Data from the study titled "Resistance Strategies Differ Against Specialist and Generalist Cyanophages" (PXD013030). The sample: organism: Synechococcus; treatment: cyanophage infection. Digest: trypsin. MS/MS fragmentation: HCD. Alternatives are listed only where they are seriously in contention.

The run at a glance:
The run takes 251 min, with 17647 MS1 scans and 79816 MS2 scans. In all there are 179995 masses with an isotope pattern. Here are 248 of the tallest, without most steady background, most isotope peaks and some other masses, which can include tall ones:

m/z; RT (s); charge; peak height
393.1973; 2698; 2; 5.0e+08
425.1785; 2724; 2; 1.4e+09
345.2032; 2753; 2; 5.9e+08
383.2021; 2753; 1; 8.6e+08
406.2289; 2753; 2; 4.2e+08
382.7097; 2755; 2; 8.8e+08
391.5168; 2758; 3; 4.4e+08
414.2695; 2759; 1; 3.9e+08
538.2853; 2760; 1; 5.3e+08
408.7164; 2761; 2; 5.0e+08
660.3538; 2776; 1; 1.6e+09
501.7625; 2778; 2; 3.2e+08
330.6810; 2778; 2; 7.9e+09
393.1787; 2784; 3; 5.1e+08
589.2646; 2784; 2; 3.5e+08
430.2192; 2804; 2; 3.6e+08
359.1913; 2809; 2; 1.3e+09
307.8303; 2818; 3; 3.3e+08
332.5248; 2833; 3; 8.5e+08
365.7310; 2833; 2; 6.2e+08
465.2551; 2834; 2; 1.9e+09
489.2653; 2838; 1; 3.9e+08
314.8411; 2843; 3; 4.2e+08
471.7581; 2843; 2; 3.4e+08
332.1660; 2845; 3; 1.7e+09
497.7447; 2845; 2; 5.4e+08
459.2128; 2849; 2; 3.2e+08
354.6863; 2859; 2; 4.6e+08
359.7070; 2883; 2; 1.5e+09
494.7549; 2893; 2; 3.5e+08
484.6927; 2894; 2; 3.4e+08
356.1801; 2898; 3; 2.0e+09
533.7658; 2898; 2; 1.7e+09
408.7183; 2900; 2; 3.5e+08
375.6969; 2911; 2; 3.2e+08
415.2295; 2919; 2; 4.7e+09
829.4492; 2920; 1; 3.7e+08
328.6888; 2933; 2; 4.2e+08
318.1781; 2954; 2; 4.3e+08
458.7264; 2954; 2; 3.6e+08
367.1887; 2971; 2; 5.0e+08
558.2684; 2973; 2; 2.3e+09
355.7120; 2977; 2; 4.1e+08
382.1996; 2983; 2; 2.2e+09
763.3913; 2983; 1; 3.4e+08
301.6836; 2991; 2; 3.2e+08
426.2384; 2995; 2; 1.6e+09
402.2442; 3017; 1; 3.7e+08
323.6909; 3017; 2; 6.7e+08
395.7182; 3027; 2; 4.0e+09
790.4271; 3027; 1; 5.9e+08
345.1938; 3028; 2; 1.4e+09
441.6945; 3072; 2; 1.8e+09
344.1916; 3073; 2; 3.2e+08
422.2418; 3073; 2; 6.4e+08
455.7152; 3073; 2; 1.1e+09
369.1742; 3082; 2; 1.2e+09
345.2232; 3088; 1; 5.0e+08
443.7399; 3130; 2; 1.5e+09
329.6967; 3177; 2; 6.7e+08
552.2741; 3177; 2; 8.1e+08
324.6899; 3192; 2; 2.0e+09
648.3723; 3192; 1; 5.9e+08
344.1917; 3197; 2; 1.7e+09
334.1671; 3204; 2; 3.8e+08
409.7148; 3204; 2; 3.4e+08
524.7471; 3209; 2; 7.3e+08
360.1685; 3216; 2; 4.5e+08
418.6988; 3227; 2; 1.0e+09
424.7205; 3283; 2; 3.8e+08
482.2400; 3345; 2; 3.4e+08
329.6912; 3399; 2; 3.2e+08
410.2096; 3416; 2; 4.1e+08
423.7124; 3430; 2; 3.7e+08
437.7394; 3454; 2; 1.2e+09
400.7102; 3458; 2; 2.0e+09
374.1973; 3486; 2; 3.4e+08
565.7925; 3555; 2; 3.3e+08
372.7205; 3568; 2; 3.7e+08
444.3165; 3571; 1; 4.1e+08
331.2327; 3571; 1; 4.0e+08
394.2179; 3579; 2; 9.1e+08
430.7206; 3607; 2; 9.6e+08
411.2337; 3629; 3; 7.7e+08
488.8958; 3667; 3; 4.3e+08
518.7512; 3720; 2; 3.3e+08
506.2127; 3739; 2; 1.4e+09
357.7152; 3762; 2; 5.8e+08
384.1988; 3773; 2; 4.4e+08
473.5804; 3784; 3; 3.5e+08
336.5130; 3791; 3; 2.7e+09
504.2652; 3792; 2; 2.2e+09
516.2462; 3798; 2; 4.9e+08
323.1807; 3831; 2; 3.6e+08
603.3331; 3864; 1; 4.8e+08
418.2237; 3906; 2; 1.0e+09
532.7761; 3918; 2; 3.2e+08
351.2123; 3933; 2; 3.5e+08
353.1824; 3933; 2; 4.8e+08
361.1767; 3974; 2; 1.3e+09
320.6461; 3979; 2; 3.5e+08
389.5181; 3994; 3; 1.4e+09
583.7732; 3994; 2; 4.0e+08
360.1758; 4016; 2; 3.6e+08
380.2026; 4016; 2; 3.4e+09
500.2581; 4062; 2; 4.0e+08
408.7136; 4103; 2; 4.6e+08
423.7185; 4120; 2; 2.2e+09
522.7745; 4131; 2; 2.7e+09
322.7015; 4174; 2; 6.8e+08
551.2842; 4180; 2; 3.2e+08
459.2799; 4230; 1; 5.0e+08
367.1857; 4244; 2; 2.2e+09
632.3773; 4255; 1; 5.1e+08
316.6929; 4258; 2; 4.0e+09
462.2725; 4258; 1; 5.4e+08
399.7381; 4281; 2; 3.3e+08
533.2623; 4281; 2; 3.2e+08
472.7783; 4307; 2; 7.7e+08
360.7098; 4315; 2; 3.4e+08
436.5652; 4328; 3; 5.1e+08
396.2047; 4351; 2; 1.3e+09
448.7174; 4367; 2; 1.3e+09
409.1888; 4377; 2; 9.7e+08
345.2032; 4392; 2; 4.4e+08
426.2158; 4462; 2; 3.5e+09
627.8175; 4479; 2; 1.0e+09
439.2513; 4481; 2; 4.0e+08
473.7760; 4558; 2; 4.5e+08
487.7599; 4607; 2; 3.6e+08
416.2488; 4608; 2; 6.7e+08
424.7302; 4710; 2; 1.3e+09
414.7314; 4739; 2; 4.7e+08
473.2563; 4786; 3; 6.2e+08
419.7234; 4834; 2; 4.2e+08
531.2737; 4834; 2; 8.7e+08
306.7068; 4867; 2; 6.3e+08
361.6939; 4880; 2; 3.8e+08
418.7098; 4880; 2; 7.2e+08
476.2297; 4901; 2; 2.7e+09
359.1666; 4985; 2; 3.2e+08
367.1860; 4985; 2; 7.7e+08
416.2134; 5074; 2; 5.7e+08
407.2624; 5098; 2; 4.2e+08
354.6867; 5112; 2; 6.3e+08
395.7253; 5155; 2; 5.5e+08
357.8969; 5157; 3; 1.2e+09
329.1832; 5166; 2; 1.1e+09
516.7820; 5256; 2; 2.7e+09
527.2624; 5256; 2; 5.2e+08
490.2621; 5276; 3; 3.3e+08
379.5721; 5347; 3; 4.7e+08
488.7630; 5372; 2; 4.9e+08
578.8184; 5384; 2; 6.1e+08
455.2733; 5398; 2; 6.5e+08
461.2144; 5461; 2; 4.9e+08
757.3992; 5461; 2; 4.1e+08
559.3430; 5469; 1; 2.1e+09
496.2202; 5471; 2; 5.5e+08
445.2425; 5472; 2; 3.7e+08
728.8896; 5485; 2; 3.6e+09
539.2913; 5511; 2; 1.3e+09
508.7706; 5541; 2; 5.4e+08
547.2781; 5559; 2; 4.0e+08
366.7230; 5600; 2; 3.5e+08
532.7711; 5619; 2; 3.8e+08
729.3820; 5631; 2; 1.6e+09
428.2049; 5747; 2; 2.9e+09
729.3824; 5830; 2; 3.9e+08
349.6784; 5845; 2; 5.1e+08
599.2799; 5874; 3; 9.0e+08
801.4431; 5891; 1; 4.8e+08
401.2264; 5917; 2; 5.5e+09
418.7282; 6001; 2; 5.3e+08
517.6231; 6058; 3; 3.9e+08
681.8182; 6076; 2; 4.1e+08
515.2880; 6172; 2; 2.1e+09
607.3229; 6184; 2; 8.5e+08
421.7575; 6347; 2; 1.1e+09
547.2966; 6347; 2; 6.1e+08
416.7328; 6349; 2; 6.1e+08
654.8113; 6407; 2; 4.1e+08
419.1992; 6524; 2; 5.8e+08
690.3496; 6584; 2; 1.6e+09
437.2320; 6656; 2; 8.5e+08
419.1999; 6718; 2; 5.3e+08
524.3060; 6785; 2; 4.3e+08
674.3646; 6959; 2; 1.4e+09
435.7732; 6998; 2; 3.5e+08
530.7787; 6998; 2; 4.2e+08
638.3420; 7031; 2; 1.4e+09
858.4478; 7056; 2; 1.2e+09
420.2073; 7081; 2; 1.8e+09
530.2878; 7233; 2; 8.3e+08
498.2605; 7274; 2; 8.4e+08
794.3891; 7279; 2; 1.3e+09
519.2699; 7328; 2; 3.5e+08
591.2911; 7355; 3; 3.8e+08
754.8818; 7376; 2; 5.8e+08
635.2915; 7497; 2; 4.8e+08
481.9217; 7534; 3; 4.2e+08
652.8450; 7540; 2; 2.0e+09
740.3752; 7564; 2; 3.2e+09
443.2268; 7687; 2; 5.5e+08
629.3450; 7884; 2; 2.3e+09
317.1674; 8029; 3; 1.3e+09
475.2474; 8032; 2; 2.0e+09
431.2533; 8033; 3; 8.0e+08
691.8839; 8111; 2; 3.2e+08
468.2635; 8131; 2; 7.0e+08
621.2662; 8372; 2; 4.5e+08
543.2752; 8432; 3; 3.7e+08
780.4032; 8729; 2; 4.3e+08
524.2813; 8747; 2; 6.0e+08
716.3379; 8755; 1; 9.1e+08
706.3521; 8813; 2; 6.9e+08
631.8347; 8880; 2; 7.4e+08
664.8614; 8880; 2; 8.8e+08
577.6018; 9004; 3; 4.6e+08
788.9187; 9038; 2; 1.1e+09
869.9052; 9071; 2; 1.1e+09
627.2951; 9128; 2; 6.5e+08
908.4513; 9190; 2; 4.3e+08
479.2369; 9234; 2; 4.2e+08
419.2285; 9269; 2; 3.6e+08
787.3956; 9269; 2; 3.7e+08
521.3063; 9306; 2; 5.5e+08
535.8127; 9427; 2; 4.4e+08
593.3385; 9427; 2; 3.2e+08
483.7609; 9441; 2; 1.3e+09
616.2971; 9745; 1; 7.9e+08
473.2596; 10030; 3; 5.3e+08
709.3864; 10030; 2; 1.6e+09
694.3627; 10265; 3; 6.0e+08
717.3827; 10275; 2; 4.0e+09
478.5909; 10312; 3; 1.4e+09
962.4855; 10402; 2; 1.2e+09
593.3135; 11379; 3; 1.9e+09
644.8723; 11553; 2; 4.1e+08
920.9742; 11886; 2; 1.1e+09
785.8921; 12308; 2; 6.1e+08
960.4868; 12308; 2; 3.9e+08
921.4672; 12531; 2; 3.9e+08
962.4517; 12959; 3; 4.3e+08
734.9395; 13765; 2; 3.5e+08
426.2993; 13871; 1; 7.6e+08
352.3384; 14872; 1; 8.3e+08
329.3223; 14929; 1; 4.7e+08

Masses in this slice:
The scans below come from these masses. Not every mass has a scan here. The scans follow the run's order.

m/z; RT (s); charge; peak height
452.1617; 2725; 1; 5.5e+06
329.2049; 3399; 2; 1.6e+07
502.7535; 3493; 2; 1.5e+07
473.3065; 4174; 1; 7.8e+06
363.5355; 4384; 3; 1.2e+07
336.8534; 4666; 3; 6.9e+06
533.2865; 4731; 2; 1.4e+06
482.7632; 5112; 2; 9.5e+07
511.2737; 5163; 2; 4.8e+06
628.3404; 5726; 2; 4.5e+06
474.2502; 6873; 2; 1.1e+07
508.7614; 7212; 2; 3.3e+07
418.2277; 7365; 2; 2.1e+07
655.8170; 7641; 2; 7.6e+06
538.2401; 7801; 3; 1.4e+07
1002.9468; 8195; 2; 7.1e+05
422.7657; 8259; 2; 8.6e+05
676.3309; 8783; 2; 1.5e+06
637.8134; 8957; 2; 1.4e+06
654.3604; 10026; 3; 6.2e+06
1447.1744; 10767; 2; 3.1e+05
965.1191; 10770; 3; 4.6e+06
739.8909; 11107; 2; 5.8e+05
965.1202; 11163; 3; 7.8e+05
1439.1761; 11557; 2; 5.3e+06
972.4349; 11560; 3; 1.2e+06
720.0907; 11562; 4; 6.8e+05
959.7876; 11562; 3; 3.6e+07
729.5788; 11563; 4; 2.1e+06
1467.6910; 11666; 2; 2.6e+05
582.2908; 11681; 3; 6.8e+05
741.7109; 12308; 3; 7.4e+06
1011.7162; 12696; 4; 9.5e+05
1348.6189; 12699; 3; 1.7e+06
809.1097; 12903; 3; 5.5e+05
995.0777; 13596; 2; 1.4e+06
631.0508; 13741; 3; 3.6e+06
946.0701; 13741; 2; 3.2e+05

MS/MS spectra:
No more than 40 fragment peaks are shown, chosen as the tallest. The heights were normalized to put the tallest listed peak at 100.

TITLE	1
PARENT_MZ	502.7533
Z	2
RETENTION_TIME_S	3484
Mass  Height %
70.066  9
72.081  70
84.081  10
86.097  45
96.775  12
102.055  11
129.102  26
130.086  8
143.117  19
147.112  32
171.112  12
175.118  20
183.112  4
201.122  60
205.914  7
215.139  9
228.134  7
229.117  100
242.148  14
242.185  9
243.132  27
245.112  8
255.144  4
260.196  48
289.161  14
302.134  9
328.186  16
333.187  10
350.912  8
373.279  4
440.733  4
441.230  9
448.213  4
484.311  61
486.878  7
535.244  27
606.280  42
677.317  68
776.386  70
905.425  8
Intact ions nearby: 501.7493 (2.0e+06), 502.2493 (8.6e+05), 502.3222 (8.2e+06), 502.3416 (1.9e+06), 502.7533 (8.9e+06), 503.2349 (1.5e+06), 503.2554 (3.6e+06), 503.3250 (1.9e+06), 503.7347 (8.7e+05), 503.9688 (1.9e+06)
Putative peptide: VEVAASDSAR, probability 99%
Peak assignments:
Imm-V	72.08
Imm-E	102.06
int(VA-CO)	143.12
int(VA)	171.11
y1	175.12
a2	201.12
b2	229.12
int(VAA)	242.15
b3	328.19
y3	333.19
y4	448.21
y5	535.24
y6	606.28
y7	677.32
y8	776.39
y9	905.43

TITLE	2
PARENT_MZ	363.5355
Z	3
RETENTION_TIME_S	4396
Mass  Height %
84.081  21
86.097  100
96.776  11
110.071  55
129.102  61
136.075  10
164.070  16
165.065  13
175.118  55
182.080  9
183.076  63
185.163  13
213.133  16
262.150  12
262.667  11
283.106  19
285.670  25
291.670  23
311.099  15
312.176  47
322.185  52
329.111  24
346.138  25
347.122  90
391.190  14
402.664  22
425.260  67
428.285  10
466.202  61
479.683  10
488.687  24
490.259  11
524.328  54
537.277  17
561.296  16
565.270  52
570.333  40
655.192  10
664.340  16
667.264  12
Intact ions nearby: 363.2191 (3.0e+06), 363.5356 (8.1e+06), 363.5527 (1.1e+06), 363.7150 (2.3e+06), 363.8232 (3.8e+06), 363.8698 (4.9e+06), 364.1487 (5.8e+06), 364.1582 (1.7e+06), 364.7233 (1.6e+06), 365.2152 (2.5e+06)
Putative peptide: HGVDGVVIHR, probability 99%
Peak assignments:
Imm-L/I	86.10
Imm-H	110.07
y1	175.12
y3²⁺	213.13
y4²⁺	262.67
y2	312.18
y3	425.26
b5	466.20
y4	524.33
a6	537.28
b6	565.27
b7	664.34

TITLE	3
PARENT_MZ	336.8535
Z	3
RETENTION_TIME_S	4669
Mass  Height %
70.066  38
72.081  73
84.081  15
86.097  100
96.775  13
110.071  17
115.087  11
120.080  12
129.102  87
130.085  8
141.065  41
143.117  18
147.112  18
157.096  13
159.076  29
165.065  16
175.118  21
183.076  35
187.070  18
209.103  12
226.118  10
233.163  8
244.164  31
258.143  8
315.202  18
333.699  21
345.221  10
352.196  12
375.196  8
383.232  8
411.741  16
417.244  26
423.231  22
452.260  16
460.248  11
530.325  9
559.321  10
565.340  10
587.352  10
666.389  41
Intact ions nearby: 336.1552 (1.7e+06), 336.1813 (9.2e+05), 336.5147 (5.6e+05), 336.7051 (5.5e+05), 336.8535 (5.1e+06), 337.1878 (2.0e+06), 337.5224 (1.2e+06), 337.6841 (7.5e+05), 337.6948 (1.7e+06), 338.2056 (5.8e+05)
Putative peptide: ADGVTLHAPK, probability 99%
Peak assignments:
Imm-P	70.07
Imm-V	72.08
Imm-K-NH3	84.08
Imm-L/I	86.10
Imm-H	110.07
y1-H2O	129.10
y1-NH3	130.09
y1	147.11
int(GV)	157.10
a2	159.08
b2	187.07
int(HA)	209.10
y2	244.16
int(GVT)	258.14
y3	315.20
y6²⁺	333.70
int(TLH)	352.20
y7²⁺	383.23
y8²⁺	411.74
int(TLHA)	423.23
y4	452.26
y9-H2O²⁺	460.25
y5	565.34
y6	666.39

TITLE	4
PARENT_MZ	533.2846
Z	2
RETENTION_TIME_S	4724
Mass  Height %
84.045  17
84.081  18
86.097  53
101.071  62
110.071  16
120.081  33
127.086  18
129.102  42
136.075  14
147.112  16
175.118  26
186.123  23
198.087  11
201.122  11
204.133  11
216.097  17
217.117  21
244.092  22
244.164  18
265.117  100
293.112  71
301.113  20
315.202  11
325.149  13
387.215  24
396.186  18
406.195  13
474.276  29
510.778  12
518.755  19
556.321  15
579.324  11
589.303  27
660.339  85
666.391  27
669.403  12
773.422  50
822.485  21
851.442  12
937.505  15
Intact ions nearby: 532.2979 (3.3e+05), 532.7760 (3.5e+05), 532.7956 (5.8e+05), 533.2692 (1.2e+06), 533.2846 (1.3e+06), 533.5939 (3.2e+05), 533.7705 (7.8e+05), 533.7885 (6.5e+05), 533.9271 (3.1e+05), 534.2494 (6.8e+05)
Against scan 3, this peptide measures about 57.02 Da heavier. Shared peaks include that scan's y1, y2, y3 and y6. Moved by the same mass: scan 3's b2 to 244.09.
Putative peptide: [Carbamidomethyl]-ADGVTLHAPK, probability 75%
Peak assignments:
Imm-K-NH3	84.08
Imm-L/I	86.10
a1	101.07
Imm-H	110.07
y1-H2O	129.10
y1	147.11
a2	216.10
b2	244.09
y2	244.16
b3	301.11
y3	315.20
y6	666.39
y8	822.49
y9	937.51

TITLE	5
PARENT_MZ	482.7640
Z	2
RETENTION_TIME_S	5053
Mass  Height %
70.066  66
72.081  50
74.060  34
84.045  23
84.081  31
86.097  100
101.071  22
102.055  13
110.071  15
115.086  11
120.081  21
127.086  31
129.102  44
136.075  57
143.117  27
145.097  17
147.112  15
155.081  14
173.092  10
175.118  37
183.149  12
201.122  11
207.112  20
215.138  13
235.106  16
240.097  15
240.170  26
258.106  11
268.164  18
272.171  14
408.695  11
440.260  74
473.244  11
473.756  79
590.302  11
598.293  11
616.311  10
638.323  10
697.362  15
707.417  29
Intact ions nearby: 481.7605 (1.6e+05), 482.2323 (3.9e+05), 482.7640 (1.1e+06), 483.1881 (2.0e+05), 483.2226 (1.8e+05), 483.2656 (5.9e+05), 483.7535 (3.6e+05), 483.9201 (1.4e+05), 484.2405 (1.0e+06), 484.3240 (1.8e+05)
Putative peptide: QEGPLPAPR, probability 99%
Peak assignments:
Imm-P	70.07
Imm-E-H2O	84.05
Imm-L/I	86.10
a1	101.07
Imm-E	102.06
int(GP-CO)	127.09
int(GP)	155.08
y1	175.12
b2-H2O	240.10
b2	258.11
int(GPL)	268.16
y2	272.17
y4	440.26
p-H2O²⁺	473.76
y7	707.42

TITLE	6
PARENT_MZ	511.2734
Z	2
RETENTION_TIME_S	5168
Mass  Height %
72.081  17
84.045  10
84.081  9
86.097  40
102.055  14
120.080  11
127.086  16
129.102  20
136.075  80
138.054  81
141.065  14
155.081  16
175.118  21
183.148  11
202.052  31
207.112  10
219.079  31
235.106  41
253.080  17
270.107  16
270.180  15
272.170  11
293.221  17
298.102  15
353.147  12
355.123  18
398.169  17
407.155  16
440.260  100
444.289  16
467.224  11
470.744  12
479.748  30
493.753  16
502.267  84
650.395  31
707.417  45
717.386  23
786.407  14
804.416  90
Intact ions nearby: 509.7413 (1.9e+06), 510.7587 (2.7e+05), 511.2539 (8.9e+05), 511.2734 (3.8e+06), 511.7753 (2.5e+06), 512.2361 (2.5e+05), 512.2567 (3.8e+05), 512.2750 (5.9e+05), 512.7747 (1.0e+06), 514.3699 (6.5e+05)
Against scan 5, the neutral mass is about 57.02 Da heavier. Recurring here: that scan's y1, y2, y4 and y7.
Putative peptide: QE[Carbamidomethyl]GPLPAPR, probability 65%; [Carbamidomethyl]-QEGPLPAPR, probability 10%
The peaks do not settle the modification site.
Peak assignments (first sequence):
Imm-Q-NH3	84.05
Imm-L/I	86.10
y1	175.12
y2	272.17
b2-NH3	298.10
b3-NH3	355.12
y4	440.26
p-H2O²⁺	502.27
y6	650.40
y7	707.42

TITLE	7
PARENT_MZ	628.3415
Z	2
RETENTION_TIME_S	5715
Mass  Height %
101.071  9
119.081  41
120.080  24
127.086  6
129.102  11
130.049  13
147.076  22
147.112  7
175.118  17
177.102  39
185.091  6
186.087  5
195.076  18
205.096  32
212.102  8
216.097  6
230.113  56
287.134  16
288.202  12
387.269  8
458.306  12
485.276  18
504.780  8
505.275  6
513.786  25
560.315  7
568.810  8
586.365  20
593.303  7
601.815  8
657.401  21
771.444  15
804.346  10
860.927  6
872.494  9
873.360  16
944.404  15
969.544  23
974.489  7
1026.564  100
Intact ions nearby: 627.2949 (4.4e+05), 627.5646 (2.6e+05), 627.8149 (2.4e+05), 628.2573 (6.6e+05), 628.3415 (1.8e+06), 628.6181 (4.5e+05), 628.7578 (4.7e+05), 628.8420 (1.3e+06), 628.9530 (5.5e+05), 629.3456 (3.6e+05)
Putative peptide: TQGPTNAQAVLR, probability 99%
Peak assignments:
Imm-Q	101.07
y1	175.12
int(QG)	186.09
b2-H2O	212.10
int(TN)	216.10
b2	230.11
b3	287.13
y2	288.20
y3	387.27
y4	458.31
y9²⁺	485.28
y10-H2O²⁺	504.78
y10-NH3²⁺	505.28
y10²⁺	513.79
y11-H2O²⁺	568.81
y5	586.37
y6	657.40
y7	771.44
y8	872.49
y9	969.54
y10	1026.56

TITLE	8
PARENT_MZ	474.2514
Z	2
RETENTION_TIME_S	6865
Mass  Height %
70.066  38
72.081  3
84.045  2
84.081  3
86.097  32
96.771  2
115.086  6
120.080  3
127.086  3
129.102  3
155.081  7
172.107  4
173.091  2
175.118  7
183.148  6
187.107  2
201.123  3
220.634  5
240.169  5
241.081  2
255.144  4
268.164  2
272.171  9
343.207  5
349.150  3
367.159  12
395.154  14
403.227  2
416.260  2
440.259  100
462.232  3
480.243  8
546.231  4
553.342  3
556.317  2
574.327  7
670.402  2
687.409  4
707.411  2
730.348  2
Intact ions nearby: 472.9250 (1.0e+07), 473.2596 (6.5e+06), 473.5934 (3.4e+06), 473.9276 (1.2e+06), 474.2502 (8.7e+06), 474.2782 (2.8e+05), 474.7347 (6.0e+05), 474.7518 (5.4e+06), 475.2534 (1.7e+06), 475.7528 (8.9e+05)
Against scan 5, the neutral mass is about 17.03 Da lighter. Shared peaks include that scan's y1, y2, y4 and y7. Moved by the same mass: scan 5's b2 to 241.08.
Putative peptide: [Gln->pyro-Glu]-QEGPLPAPR, probability 99%
Peak assignments:
Imm-P	70.07
a1	84.05
Imm-L/I	86.10
int(GP-CO)	127.09
int(GP)	155.08
y1	175.12
y4²⁺	220.63
b2	241.08
y2-NH3	255.14
int(GPL)	268.16
y2	272.17
y3	343.21
a4	367.16
b4	395.15
y4	440.26
y5	553.34
y7	707.41
Likely interfering peptide: KEQC[Carbamidomethyl]LALGTQLR [z=3] - y3 416.26, b4 546.23, y5 574.33, y6 687.41, b6 730.35

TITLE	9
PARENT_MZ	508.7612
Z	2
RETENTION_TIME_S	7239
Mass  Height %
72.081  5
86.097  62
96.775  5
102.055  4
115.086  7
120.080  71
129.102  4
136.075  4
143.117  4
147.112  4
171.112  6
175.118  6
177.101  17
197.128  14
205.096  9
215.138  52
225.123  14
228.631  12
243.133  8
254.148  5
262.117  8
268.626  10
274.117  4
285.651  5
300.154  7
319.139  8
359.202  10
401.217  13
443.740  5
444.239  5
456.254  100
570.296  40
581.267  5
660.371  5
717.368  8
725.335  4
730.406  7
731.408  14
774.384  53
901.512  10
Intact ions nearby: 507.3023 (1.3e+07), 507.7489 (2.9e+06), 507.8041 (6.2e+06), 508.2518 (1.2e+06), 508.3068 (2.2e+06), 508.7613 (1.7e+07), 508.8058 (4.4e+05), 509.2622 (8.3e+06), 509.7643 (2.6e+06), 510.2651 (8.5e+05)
Putative peptide: ELGFNPPSR, probability 99%
Peak assignments:
Imm-L/I	86.10
a1	102.06
Imm-F	120.08
int(LG-CO)	143.12
int(LG)	171.11
y1	175.12
int(GF-CO)	177.10
int(GF)	205.10
a2	215.14
b2-H2O	225.12
y4²⁺	228.63
b2	243.13
int(FN)	262.12
y5²⁺	285.65
b3	300.15
int(GFN)	319.14
y3	359.20
y8²⁺	444.24
y4	456.25
y5	570.30
y6	717.37
y7	774.38

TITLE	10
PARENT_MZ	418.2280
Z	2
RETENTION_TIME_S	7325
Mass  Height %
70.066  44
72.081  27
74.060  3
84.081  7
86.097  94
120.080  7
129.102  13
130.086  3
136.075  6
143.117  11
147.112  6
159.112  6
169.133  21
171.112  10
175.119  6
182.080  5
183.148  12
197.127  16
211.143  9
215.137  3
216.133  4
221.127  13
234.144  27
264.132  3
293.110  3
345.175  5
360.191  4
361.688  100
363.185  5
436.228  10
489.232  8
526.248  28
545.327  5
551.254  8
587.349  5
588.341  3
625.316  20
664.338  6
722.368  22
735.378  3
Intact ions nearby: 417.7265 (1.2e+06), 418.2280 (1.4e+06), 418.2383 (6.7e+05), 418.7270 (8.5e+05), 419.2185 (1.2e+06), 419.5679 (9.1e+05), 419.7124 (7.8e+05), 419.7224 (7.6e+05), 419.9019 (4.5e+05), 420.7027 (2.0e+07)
Putative peptide: LPVYESK, probability 90%
Peak assignments:
Imm-P	70.07
Imm-V	72.08
Imm-K-NH3	84.08
Imm-L/I	86.10
y1-H2O	129.10
y1-NH3	130.09
Imm-Y	136.08
y1	147.11
int(PV-CO)	169.13
a2	183.15
int(PV)	197.13
b2	211.14
y2-H2O	216.13
y2	234.14
int(YE)	293.11
y3-H2O	345.18
int(PVY)	360.19
y6²⁺	361.69
y3	363.19
int(PVYE)	489.23
y4	526.25
y5	625.32
y6	722.37

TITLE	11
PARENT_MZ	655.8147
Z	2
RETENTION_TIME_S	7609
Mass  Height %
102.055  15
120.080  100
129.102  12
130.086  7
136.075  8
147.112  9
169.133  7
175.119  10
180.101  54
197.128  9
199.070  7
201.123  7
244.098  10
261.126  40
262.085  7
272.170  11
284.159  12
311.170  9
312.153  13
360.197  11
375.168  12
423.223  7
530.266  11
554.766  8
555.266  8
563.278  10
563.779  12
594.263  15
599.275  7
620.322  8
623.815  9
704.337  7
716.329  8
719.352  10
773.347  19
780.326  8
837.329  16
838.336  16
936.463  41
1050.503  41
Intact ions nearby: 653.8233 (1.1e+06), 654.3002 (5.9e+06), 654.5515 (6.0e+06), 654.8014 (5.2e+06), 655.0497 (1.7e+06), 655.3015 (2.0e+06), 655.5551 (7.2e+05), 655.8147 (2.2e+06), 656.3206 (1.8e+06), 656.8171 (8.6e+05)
Putative peptide: LM[Oxidation]NPTTDVFEK, probability 99%
Peak assignments:
Imm-E	102.06
Imm-F	120.08
y1-H2O	129.10
y1-NH3	130.09
y1	147.11
b2-CH4SO	197.13
b2	261.13
int(M[Oxidation]N)	262.09
b3-CH4SO	311.17
b3	375.17
y3	423.22
y10²⁺	599.28
p-CH4SO²⁺	623.82
y8	936.46
y9	1050.50

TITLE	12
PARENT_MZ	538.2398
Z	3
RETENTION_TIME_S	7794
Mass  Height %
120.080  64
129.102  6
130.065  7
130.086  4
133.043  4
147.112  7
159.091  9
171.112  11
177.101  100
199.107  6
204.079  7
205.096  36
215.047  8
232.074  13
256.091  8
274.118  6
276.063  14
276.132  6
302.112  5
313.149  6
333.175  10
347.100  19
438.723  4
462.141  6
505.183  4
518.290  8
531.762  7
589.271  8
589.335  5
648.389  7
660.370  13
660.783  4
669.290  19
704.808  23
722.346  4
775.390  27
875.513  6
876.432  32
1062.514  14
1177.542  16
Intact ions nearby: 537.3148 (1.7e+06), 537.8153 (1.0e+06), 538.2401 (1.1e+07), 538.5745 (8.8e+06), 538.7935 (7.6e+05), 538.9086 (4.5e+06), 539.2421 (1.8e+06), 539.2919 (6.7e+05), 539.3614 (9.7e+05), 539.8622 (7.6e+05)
Putative peptide: GFAC[Carbamidomethyl]DWTDAAK[Carbamidomethyl]GEK, probability 70%; GFAC[Carbamidomethyl]DWTDAAKGE[Carbamidomethyl]K, probability 5%
The peaks do not settle the modification site.
Peak assignments (first sequence):
Imm-F	120.08
y1-H2O	129.10
y1-NH3	130.09
Imm-C(cam)	133.04
y1	147.11
Imm-W	159.09
a2	177.10
int(AC[Carbamidomethyl]-CO)	204.08
b2	205.10
int(AC[Carbamidomethyl])	232.07
int(DW-CO)	274.12
int(C[Carbamidomethyl]D)	276.06
b3	276.13
int(DW)	302.11
y3	333.18
int(AC[Carbamidomethyl]D)	347.10
y8²⁺	438.72
int(C[Carbamidomethyl]DW)	462.14
y4	518.29
y9²⁺	531.76
y10²⁺	589.27
y6	660.37
y11-NH3²⁺	660.78
y12²⁺	704.81
y7	775.39
y8	876.43
y9	1062.51
y10	1177.54

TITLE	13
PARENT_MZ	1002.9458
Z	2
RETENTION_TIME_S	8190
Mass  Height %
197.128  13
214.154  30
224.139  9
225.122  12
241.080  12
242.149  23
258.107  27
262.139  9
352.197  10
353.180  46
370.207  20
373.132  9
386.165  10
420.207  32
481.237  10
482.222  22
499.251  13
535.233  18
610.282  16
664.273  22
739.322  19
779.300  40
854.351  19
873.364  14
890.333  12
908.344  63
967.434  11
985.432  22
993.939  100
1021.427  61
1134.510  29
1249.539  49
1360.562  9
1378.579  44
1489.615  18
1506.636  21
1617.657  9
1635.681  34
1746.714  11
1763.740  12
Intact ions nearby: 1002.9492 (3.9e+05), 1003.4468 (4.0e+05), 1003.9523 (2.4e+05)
Putative peptide: QLQEQEDLLEDEDGTDK, probability 99%
Peak assignments:
a2	214.15
b2-H2O	224.14
b2-NH3	225.12
b2	242.15
int(QE)	258.11
y2	262.14
b3-H2O	352.20
b3-NH3	353.18
b3	370.21
int(QED)	373.13
int(QEQ)	386.17
y4	420.21
b4-H2O	481.24
b4-NH3	482.22
b4	499.25
y5	535.23
b5-NH3	610.28
y6	664.27
b6-NH3	739.32
y7	779.30
b7-NH3	854.35
y15-H2O²⁺	873.36
y8-H2O	890.33
y8	908.34
b8-NH3	967.43
p-H2O²⁺	993.94
y9	1021.43
y10	1134.51
y11	1249.54
y12-H2O	1360.56
y12	1378.58
y13-NH3	1489.62
y13	1506.64
y14-H2O	1617.66
y14	1635.68
y15-NH3	1746.71
y15	1763.74

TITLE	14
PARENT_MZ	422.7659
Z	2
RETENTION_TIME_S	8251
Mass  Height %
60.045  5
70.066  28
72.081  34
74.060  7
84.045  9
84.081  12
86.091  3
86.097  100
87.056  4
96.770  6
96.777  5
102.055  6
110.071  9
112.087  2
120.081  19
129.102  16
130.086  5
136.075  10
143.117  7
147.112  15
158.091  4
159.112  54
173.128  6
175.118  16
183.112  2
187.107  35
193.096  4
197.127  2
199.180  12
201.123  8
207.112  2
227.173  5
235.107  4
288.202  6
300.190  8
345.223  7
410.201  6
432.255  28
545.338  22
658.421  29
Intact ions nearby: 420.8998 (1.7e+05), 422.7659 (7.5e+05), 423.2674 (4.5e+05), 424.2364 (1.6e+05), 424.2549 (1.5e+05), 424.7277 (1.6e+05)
Putative peptide: SVLLSIGR, probability 99%
Peak assignments:
a1	60.05
Imm-V	72.08
Imm-L/I	86.10
Imm-R-NH3	112.09
y1-NH3	158.09
a2	159.11
int(LS-CO)	173.13
y1	175.12
int(LS-H2O)	183.11
b2	187.11
int(LL-CO)	199.18
int(LS)	201.12
int(LL)	227.17
b3	300.19
y3	345.22
y4	432.26
y5	545.34
y6	658.42

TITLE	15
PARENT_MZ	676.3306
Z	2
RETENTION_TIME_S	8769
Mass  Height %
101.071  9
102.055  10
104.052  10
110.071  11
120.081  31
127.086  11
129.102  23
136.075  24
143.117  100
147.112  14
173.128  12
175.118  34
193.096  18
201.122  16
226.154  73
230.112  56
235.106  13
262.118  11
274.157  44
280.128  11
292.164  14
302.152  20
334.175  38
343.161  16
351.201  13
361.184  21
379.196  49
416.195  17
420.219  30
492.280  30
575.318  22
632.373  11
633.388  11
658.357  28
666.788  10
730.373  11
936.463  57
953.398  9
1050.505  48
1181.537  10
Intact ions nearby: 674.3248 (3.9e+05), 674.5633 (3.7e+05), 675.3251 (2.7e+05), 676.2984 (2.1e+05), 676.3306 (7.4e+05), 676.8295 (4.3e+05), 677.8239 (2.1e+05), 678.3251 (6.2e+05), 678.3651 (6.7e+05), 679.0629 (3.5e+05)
Compared with scan 11, this peptide measures about 41.03 Da heavier. The peaks in common include scan 11's y1, y8 and y9. Shifted by that mass: that scan's b2 to 302.15, b3 to 416.20.
Putative peptide: [Carbamidomethyl]-LMNPTTDVFEK, probability 70%; LM[Carbamidomethyl]NPTTDVFEK, probability 10%
The peaks do not settle the modification site.
Peak assignments (first sequence):
Imm-E	102.06
Imm-M	104.05
Imm-F	120.08
y1-H2O	129.10
a1	143.12
y1	147.11
a2	274.16
b2	302.15
b3	416.20
y8	936.46
y9	1050.51
y10	1181.54

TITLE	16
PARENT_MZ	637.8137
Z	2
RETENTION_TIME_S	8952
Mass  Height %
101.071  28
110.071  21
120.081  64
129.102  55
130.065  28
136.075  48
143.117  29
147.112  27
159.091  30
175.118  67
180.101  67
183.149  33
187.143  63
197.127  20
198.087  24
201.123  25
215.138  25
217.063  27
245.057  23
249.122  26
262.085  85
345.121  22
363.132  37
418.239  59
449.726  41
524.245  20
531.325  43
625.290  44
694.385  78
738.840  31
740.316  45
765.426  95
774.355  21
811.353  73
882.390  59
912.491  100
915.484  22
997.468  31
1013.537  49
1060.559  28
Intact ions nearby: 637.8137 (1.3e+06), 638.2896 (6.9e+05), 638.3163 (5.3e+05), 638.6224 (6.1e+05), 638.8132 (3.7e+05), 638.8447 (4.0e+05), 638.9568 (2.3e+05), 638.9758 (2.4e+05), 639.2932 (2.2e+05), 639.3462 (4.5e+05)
Putative peptide: M[Oxidation]NTFAYIGSVR, probability 99%
Peak assignments:
Imm-F	120.08
Imm-Y	136.08
y1	175.12
b2-CH4SO	198.09
b2-NH3	245.06
int(TF)	249.12
b2	262.09
b3-H2O	345.12
b3	363.13
y4	418.24
y5	531.33
y6	694.39
y7	765.43
y8	912.49
y9	1013.54

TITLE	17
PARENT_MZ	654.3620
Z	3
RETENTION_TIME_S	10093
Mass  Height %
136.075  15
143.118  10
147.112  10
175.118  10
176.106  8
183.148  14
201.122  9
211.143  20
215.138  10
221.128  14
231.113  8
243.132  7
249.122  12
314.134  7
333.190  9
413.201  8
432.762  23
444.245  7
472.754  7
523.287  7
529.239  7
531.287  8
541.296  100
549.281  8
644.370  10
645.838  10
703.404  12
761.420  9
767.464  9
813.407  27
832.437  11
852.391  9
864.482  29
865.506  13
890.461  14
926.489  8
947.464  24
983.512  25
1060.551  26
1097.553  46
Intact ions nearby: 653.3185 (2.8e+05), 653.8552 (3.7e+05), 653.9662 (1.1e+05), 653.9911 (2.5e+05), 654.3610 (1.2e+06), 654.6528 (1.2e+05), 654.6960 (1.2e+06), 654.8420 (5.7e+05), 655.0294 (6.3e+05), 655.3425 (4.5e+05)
Putative peptide: none found

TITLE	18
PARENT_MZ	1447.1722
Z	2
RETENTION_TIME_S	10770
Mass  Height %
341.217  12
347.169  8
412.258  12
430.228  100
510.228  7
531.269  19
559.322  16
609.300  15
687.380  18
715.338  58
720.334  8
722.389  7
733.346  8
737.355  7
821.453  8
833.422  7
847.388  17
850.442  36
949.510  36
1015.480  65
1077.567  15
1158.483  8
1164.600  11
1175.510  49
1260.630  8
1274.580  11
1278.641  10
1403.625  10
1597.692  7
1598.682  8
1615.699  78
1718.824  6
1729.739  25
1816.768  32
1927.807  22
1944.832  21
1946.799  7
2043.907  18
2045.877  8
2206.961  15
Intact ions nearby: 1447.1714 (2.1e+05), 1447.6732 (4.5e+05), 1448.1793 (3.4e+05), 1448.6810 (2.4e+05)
Putative peptide: VLQAFQYVQSNPDEVC[Carbamidomethyl]PANW[Oxidation]TPGEK, probability 90%
Peak assignments:
b3	341.22
int(QAF)	347.17
b4	412.26
y4	430.23
y5	531.27
b5	559.32
b6	687.38
y6-H2O	715.34
y6	733.35
b7-NH3	833.42
y7	847.39
b7	850.44
b8	949.51
y9	1015.48
b9	1077.57
y10-NH3	1158.48
b10	1164.60
y10	1175.51
b11-H2O	1260.63
y11	1274.58
b11	1278.64
y12	1403.63
y14-H2O	1597.69
y14-NH3	1598.68
y14	1615.70
b15	1718.82
y15	1729.74
y16	1816.77
y17-NH3	1927.81
y17	1944.83
y18	2043.91
y19	2206.96

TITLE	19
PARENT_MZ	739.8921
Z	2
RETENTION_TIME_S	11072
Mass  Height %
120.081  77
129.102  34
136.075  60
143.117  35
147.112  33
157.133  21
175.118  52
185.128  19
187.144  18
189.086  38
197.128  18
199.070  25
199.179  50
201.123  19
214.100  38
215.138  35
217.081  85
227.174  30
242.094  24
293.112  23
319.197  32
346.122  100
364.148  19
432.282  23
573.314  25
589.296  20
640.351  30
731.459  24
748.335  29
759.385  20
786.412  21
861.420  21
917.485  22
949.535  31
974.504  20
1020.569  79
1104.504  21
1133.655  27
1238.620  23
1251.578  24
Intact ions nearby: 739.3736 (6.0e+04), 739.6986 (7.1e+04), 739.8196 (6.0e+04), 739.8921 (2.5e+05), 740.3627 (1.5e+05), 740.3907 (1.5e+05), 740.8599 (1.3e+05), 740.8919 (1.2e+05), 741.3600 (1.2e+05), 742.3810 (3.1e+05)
Putative peptide: none found

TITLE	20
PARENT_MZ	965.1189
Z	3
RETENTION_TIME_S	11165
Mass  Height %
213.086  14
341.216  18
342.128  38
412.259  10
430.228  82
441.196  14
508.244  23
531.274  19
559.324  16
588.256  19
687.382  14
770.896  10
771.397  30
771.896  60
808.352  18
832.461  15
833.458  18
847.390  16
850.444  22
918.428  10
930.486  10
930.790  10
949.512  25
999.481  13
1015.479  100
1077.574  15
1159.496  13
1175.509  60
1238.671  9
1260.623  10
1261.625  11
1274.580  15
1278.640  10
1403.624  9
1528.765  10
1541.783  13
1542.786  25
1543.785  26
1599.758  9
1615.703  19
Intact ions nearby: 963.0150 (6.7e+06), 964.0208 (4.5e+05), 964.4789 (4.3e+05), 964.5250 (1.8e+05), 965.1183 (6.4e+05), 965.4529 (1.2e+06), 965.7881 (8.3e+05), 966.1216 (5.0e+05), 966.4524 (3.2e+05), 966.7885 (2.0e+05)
Same neutral mass as scan 18, in a different charge state, but 7 min later. Shared peaks include that scan's y4, y5, y7, y9, y10, y11, y12 and y14.
Putative peptide: VLQAFQYVQSNPDEVC[Carbamidomethyl]PANW[Oxidation]TPGEK, probability 75%
Peak assignments:
int(PD)	213.09
b3	341.22
int(PDE)	342.13
b4	412.26
y4	430.23
int(PDEV)	441.20
y9²⁺	508.24
y5	531.27
b5	559.32
y10²⁺	588.26
b6	687.38
y14²⁺	808.35
y7	847.39
b7	850.44
y8	918.43
b8	949.51
y9	1015.48
b9	1077.57
y20-NH3²⁺	1159.50
y10	1175.51
b11-H2O	1260.62
b11-NH3	1261.63
y11	1274.58
b11	1278.64
y12	1403.62
y14	1615.70

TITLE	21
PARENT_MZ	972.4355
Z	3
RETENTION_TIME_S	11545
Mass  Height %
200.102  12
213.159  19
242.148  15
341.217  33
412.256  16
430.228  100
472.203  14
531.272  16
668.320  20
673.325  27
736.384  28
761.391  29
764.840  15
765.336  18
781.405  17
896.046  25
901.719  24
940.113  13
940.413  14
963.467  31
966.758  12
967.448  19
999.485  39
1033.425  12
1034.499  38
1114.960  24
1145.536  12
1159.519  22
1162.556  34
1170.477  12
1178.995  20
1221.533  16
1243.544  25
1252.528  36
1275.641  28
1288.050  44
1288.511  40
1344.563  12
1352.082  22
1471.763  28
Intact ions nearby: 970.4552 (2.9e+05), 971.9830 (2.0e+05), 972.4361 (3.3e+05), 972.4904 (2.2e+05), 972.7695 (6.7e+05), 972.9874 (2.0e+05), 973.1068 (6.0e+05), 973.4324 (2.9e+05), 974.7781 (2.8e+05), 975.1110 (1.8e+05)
Putative peptide: VLQAFQYVQSNPDEVC[Carbamidomethyl]PANWTPGEK with a calcium ion in place of two protons (+37.947 Da) (unlocalised), probability 40%
Peak assignments:
int(QA)	200.10
b2	213.16
int(LQ)	242.15
b3	341.22
b4	412.26
y4	430.23
y5	531.27
y23³⁺	901.72
p-NH3³⁺	966.76
y9	999.49
y18²⁺	1033.43
y19²⁺	1114.96
y10	1159.52
y20-NH3²⁺	1170.48
y20²⁺	1179.00
y21-H2O²⁺	1243.54
y21²⁺	1252.53
y22²⁺	1288.05
y23²⁺	1352.08

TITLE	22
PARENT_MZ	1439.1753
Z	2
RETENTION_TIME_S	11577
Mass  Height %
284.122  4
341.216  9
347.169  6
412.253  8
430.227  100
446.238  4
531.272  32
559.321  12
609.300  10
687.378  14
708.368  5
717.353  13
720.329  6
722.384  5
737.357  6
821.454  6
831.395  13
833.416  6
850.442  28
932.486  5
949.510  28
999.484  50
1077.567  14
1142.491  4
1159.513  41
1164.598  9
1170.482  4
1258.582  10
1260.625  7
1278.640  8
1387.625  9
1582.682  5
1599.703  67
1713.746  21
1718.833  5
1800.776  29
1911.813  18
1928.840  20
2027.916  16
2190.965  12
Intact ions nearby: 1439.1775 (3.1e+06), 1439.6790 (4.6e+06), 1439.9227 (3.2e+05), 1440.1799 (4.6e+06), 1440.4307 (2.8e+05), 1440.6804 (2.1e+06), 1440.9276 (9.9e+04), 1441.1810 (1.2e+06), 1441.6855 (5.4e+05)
Against scan 18, the neutral mass is about 15.99 Da lighter. The peaks in common include that scan's b7, b8, b9, b10, b11, b15, y4 and y5. Moved by the same mass: that scan's y6 to 717.35, y7 to 831.40, y9 to 999.48, y10 to 1159.51, y11 to 1258.58.
Putative peptide: VLQAFQYVQSNPDEVC[Carbamidomethyl]PANWTPGEK, probability 99%
Peak assignments:
int(PGE)	284.12
b3	341.22
int(QAF)	347.17
b4	412.25
y4	430.23
y5	531.27
b5	559.32
b6	687.38
y6	717.35
y7	831.40
b7-NH3	833.42
b7	850.44
b8-NH3	932.49
b8	949.51
y9	999.48
b9	1077.57
y10-NH3	1142.49
y10	1159.51
b10	1164.60
y11	1258.58
b11-H2O	1260.63
b11	1278.64
y12	1387.63
y14-NH3	1582.68
y14	1599.70
y15	1713.75
b15	1718.83
y16	1800.78
y17-NH3	1911.81
y17	1928.84
y18	2027.92
y19	2190.97

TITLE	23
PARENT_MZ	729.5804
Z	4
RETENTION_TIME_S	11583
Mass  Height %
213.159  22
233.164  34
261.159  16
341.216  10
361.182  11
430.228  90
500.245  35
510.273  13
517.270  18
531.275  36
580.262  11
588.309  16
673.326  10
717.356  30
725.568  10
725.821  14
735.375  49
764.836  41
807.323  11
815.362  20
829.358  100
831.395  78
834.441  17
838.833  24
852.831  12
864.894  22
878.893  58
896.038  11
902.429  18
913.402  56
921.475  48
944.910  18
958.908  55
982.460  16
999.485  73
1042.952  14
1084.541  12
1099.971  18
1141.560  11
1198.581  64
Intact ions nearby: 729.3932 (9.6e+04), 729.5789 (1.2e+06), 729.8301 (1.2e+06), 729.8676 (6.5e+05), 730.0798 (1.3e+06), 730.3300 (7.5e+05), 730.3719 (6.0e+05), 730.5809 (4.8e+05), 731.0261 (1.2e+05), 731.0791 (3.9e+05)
Putative peptide: VLQAFQYVQSNPDEVC[Carbamidomethyl]PANWTPGEK with a potassium ion in place of a proton (+37.956 Da) (unlocalised), probability 40%
Peak assignments:
b2	213.16
b3	341.22
y4	430.23
y9²⁺	500.25
y5	531.28
y10²⁺	580.26
y6	717.36
y7	831.40
y8	902.43
y9-NH3	982.46
y9	999.49

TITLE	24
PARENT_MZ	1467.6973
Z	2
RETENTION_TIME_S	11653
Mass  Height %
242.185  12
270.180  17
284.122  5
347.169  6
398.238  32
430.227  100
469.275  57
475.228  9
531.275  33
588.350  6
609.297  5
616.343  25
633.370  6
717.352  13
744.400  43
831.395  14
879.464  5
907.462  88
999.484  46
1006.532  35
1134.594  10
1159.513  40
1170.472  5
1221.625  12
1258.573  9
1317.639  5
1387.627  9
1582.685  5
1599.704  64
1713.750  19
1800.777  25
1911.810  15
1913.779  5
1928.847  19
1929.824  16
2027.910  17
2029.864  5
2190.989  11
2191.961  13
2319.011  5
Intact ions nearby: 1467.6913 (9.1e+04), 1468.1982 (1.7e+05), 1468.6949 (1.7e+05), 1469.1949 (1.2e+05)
Compared with scan 22, this peptide measures about 57.04 Da heavier. Shared peaks include that scan's y10, y11, y12, y14, y15, y16, y17 and y18. Shifted by that mass: scan 22's b8 to 1006.53, b9 to 1134.59, b10 to 1221.63.
Putative peptide: [Carbamidomethyl]-VLQAFQYVQSNPDEVC[Carbamidomethyl]PANWTPGEK, probability 75%
Peak assignments:
a2	242.19
b2	270.18
int(PGE)	284.12
int(QAF)	347.17
b3	398.24
y4	430.23
b4	469.28
int(QAFQ)	475.23
y5	531.28
a5	588.35
b5	616.34
y6	717.35
b6	744.40
y7	831.40
a7	879.46
b7	907.46
y9	999.48
b8	1006.53
b9	1134.59
y10	1159.51
b10	1221.63
y11	1258.57
y12	1387.63
y14-NH3	1582.69
y14	1599.70
y15	1713.75
y16	1800.78
y17-NH3	1911.81
y17	1928.85
y18	2027.91
y20	2319.01

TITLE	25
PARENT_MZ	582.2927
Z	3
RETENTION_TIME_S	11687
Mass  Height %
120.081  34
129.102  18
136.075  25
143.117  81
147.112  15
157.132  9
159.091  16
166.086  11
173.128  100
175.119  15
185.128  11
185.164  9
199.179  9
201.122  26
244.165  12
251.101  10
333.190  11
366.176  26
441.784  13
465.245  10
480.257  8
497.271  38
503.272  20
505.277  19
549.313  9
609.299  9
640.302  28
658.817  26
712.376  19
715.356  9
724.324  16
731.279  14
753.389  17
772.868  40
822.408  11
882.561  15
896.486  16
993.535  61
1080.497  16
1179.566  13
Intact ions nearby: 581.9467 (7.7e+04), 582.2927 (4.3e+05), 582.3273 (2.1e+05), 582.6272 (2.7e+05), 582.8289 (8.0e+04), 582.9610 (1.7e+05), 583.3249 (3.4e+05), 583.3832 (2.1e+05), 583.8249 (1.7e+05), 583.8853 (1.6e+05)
Putative peptide: TVDIHVDQIDEFWK, probability 90%
Peak assignments:
Imm-F	120.08
y1-H2O	129.10
y1	147.11
Imm-W	159.09
a2	173.13
b2	201.12
y2	333.19
int(DIH)	366.18
int(VDIH)	465.25
y3	480.26
y4	609.30
y10²⁺	658.82
y11²⁺	715.36
y5	724.32
y12²⁺	772.87
y13²⁺	822.41
y8	1080.50
y9	1179.57

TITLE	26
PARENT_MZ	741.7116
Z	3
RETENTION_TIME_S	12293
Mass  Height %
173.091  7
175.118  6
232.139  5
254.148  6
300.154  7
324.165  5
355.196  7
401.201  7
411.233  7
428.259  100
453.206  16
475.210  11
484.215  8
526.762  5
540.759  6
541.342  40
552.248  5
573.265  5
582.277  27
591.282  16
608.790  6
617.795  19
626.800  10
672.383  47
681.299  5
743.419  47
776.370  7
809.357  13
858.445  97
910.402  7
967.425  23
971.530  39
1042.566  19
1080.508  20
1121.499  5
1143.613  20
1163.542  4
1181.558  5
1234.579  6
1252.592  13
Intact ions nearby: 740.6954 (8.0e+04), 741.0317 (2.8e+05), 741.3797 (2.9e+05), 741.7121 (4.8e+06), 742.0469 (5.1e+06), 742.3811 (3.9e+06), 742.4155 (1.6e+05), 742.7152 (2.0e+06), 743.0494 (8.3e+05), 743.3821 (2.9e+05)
Putative peptide: SVHEPMQTGITAIDAMIPVGR, probability 99%
Peak assignments:
int(TA)	173.09
y1	175.12
y2	232.14
int(PVG)	254.15
int(AID)	300.15
b3	324.17
int(TAID)	401.20
y4-NH3	411.23
y4	428.26
b4	453.21
b9-H2O²⁺	475.21
b9²⁺	484.22
b10²⁺	540.76
y5	541.34
b11-H2O²⁺	582.28
b11²⁺	591.28
b12-H2O²⁺	617.80
b12²⁺	626.80
y6	672.38
b6	681.30
y7	743.42
b15²⁺	776.37
b7	809.36
y8	858.45
b8	910.40
b9	967.43
y9	971.53
y10	1042.57
b10	1080.51
y11	1143.61
b11-H2O	1163.54
b11	1181.56
b12-H2O	1234.58
b12	1252.59

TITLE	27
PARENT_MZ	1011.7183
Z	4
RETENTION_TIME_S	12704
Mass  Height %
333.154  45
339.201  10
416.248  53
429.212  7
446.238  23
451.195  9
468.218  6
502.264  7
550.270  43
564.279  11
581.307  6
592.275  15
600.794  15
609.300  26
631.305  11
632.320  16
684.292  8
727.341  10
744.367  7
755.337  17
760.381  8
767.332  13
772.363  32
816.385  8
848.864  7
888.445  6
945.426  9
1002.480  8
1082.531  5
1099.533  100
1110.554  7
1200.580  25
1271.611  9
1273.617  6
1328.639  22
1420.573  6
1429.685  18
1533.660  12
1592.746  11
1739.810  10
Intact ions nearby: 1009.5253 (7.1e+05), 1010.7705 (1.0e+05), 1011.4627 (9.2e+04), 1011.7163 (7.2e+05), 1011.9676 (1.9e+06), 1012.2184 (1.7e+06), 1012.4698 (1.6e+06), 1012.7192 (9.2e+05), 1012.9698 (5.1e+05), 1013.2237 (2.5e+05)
Putative peptide: NAFLYYPIQYEGQEC[Carbamidomethyl]SNNIFYTGATPNQQSEPATK, probability 99%
Peak assignments:
b3	333.15
int(PIQ)	339.20
y4	416.25
b4-NH3	429.21
b4	446.24
int(PNQQ)	468.22
int(YPIQ)	502.26
y10²⁺	550.27
a5	581.31
b5-NH3	592.28
y11²⁺	600.79
b5	609.30
int(PIQYE)	631.31
y6	632.32
int(PNQQSE)	684.29
a6	744.37
b6-NH3	755.34
y7	760.38
b6	772.36
y8	888.45
y9	1002.48
y10	1099.53
b9	1110.55
y11	1200.58
y12	1271.61
b10	1273.62
y13	1328.64
y14	1429.69
y15	1592.75
y16	1739.81

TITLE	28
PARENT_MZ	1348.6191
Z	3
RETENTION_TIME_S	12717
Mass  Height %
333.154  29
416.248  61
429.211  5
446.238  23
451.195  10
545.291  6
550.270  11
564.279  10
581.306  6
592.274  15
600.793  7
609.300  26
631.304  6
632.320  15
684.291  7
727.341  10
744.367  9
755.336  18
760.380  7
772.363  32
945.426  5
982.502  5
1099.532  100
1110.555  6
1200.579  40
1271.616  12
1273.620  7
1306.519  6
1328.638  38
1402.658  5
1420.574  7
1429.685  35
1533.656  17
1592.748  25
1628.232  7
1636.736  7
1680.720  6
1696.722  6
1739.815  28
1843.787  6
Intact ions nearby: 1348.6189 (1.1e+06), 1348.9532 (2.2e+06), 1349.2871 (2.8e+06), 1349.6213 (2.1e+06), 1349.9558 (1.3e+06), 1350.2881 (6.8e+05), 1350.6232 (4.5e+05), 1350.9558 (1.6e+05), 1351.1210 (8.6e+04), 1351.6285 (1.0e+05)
The same neutral mass as scan 27, at another charge and at about the same time. The peaks in common include that scan's y10²⁺, y11, y11²⁺, y12, y13, y14, y15 and y16.
Putative peptide: NAFLYYPIQYEGQEC[Carbamidomethyl]SNNIFYTGATPNQQSEPATK, probability 99%
Peak assignments:
b3	333.15
y4	416.25
b4-NH3	429.21
b4	446.24
y5	545.29
y10²⁺	550.27
a5	581.31
b5-NH3	592.27
y11²⁺	600.79
b5	609.30
int(PIQYE)	631.30
y6	632.32
int(PNQQSE)	684.29
a6	744.37
b6-NH3	755.34
y7	760.38
b6	772.36
b8	982.50
y10	1099.53
b9	1110.56
y11	1200.58
y12	1271.62
b10	1273.62
y13	1328.64
b11	1402.66
y14	1429.69
y15	1592.75
y29-NH3²⁺	1628.23
y29²⁺	1636.74
y16	1739.82

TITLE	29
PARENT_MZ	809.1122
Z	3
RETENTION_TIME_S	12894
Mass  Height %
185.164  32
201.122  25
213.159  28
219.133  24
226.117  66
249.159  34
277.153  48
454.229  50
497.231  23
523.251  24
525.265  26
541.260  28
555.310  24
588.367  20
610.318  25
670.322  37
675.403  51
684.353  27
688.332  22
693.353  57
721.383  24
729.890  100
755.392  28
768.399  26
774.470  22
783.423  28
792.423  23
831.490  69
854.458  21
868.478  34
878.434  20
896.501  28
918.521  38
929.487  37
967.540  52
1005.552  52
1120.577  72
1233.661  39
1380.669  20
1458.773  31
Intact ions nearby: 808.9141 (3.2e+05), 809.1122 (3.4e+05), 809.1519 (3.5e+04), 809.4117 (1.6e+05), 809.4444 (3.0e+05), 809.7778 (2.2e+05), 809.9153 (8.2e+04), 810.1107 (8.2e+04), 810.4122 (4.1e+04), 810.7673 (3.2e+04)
Putative peptide: LVAGDVVELAPQLDSSGVSSVLAAK, probability 98%
Peak assignments:
a2	185.16
y2-NH3	201.12
b2	213.16
int(PQ)	226.12
int(PQLD)	454.23
int(PQLDS)	541.26
b6	555.31
y6	588.37
y7	675.40
y15-NH3²⁺	721.38
y15²⁺	729.89
y8	774.47
b8	783.42
y9	831.49
b9	896.50
y10	918.52
b10	967.54
y11	1005.55
y12	1120.58
y13	1233.66
y15	1458.77

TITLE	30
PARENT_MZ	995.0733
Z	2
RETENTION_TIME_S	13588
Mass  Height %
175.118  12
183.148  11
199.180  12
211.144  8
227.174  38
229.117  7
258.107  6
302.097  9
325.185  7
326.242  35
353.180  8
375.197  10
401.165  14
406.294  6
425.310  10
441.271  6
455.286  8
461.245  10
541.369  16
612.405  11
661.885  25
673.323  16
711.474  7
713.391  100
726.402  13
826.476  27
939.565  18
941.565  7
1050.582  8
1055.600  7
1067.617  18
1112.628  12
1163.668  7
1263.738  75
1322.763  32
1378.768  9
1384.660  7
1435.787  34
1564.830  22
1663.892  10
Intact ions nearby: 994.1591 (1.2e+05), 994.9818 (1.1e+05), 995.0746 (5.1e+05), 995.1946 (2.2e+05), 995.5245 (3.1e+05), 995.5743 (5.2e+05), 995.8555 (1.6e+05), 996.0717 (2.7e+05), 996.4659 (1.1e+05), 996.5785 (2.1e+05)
Putative peptide: LLVVEGDPVQLLPQLAER, probability 99%
Peak assignments:
y1	175.12
int(LP-CO)	183.15
a2	199.18
int(LP)	211.14
b2	227.17
int(VE)	229.12
int(EGD)	302.10
int(PVQ)	325.19
b3	326.24
y3	375.20
int(VEGD)	401.17
b4	425.31
int(LVVE)	441.27
y6	713.39
b7	726.40
y7	826.48
y8	939.57
b10	1050.58
y9	1067.62
b11	1163.67
y11	1263.74
y12	1378.77
y13	1435.79
y14	1564.83
y15	1663.89
Likely interfering peptide: EQLASLGGEVVGEDYLPLGNTEVAPIIAK [z=3] - b2 258.11, y5 541.37, y6 612.41, y7 711.47, y9 941.57, y10 1055.60, y11 1112.63, y13 1322.76, b14 1384.66

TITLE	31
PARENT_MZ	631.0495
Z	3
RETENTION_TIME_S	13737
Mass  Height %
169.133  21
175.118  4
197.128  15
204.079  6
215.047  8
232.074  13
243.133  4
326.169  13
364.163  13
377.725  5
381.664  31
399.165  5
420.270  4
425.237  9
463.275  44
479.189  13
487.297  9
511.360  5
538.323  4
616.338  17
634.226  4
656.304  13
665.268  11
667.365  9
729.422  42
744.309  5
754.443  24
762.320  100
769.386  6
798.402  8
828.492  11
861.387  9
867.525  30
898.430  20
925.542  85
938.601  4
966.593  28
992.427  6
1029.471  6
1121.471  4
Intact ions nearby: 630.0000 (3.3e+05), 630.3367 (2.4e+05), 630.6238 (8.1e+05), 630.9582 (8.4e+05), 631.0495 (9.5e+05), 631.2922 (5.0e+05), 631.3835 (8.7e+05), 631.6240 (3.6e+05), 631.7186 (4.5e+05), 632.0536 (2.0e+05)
Putative peptide: KIGLVQDLVPVLEQIAR, probability 99%
Peak assignments:
int(VP-CO)	169.13
y1	175.12
int(VP)	197.13
int(LE)	243.13
b7²⁺	377.73
int(DLVP)	425.24
y8²⁺	463.28
y4	487.30
b5	511.36
y5	616.34
y6	729.42
b7	754.44
y7	828.49
b8	867.53
y8	925.54
a9	938.60
b9	966.59
Likely interfering peptide: AC[Carbamidomethyl]PLDVLEMVPWDGC[Carbamidomethyl]K [z=3] - b2 232.07, y3 364.16, y4 479.19, b6 656.30, y5 665.27, y6 762.32, b7 769.39, y7 861.39, b8 898.43, y8 992.43, b9 1029.47, y9 1121.47

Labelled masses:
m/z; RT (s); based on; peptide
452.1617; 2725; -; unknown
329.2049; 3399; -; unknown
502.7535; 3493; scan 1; VEVAASDSAR
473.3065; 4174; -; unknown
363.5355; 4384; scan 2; HGVDGVVIHR
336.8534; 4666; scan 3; ADGVTLHAPK
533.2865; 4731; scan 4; [Carbamidomethyl]-ADGVTLHAPK (uncertain)
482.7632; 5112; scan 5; QEGPLPAPR
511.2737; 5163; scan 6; QE[Carbamidomethyl]GPLPAPR (uncertain)
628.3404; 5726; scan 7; TQGPTNAQAVLR
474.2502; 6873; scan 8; [Gln->pyro-Glu]-QEGPLPAPR
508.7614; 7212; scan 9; ELGFNPPSR
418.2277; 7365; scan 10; LPVYESK
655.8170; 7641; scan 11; LM[Oxidation]NPTTDVFEK
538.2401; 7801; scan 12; GFAC[Carbamidomethyl]DWTDAAK[Carbamidomethyl]GEK (uncertain)
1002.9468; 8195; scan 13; QLQEQEDLLEDEDGTDK
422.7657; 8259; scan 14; SVLLSIGR
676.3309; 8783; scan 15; [Carbamidomethyl]-LMNPTTDVFEK (uncertain)
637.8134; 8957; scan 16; M[Oxidation]NTFAYIGSVR
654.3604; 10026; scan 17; unknown
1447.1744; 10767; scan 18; VLQAFQYVQSNPDEVC[Carbamidomethyl]PANW[Oxidation]TPGEK
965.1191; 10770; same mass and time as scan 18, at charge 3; VLQAFQYVQSNPDEVC[Carbamidomethyl]PANW[Oxidation]TPGEK
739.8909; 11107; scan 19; unknown
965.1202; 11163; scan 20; VLQAFQYVQSNPDEVC[Carbamidomethyl]PANW[Oxidation]TPGEK (uncertain)
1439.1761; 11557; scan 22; VLQAFQYVQSNPDEVC[Carbamidomethyl]PANWTPGEK
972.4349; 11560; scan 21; VLQAFQYVQSNPDEVC[Carbamidomethyl]PANWTPGEK with a calcium ion in place of two protons (+37.947 Da); the site is not settled (only a guess)
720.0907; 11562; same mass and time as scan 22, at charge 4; VLQAFQYVQSNPDEVC[Carbamidomethyl]PANWTPGEK
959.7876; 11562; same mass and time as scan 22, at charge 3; VLQAFQYVQSNPDEVC[Carbamidomethyl]PANWTPGEK
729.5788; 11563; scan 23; VLQAFQYVQSNPDEVC[Carbamidomethyl]PANWTPGEK with a potassium ion in place of a proton (+37.956 Da); the site is not settled (only a guess)
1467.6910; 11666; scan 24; [Carbamidomethyl]-VLQAFQYVQSNPDEVC[Carbamidomethyl]PANWTPGEK (uncertain)
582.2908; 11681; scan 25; TVDIHVDQIDEFWK
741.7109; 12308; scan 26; SVHEPMQTGITAIDAMIPVGR
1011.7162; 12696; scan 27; NAFLYYPIQYEGQEC[Carbamidomethyl]SNNIFYTGATPNQQSEPATK
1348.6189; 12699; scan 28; NAFLYYPIQYEGQEC[Carbamidomethyl]SNNIFYTGATPNQQSEPATK
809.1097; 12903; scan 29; LVAGDVVELAPQLDSSGVSSVLAAK
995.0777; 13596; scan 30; LLVVEGDPVQLLPQLAER
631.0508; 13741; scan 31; KIGLVQDLVPVLEQIAR
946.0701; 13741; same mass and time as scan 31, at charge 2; KIGLVQDLVPVLEQIAR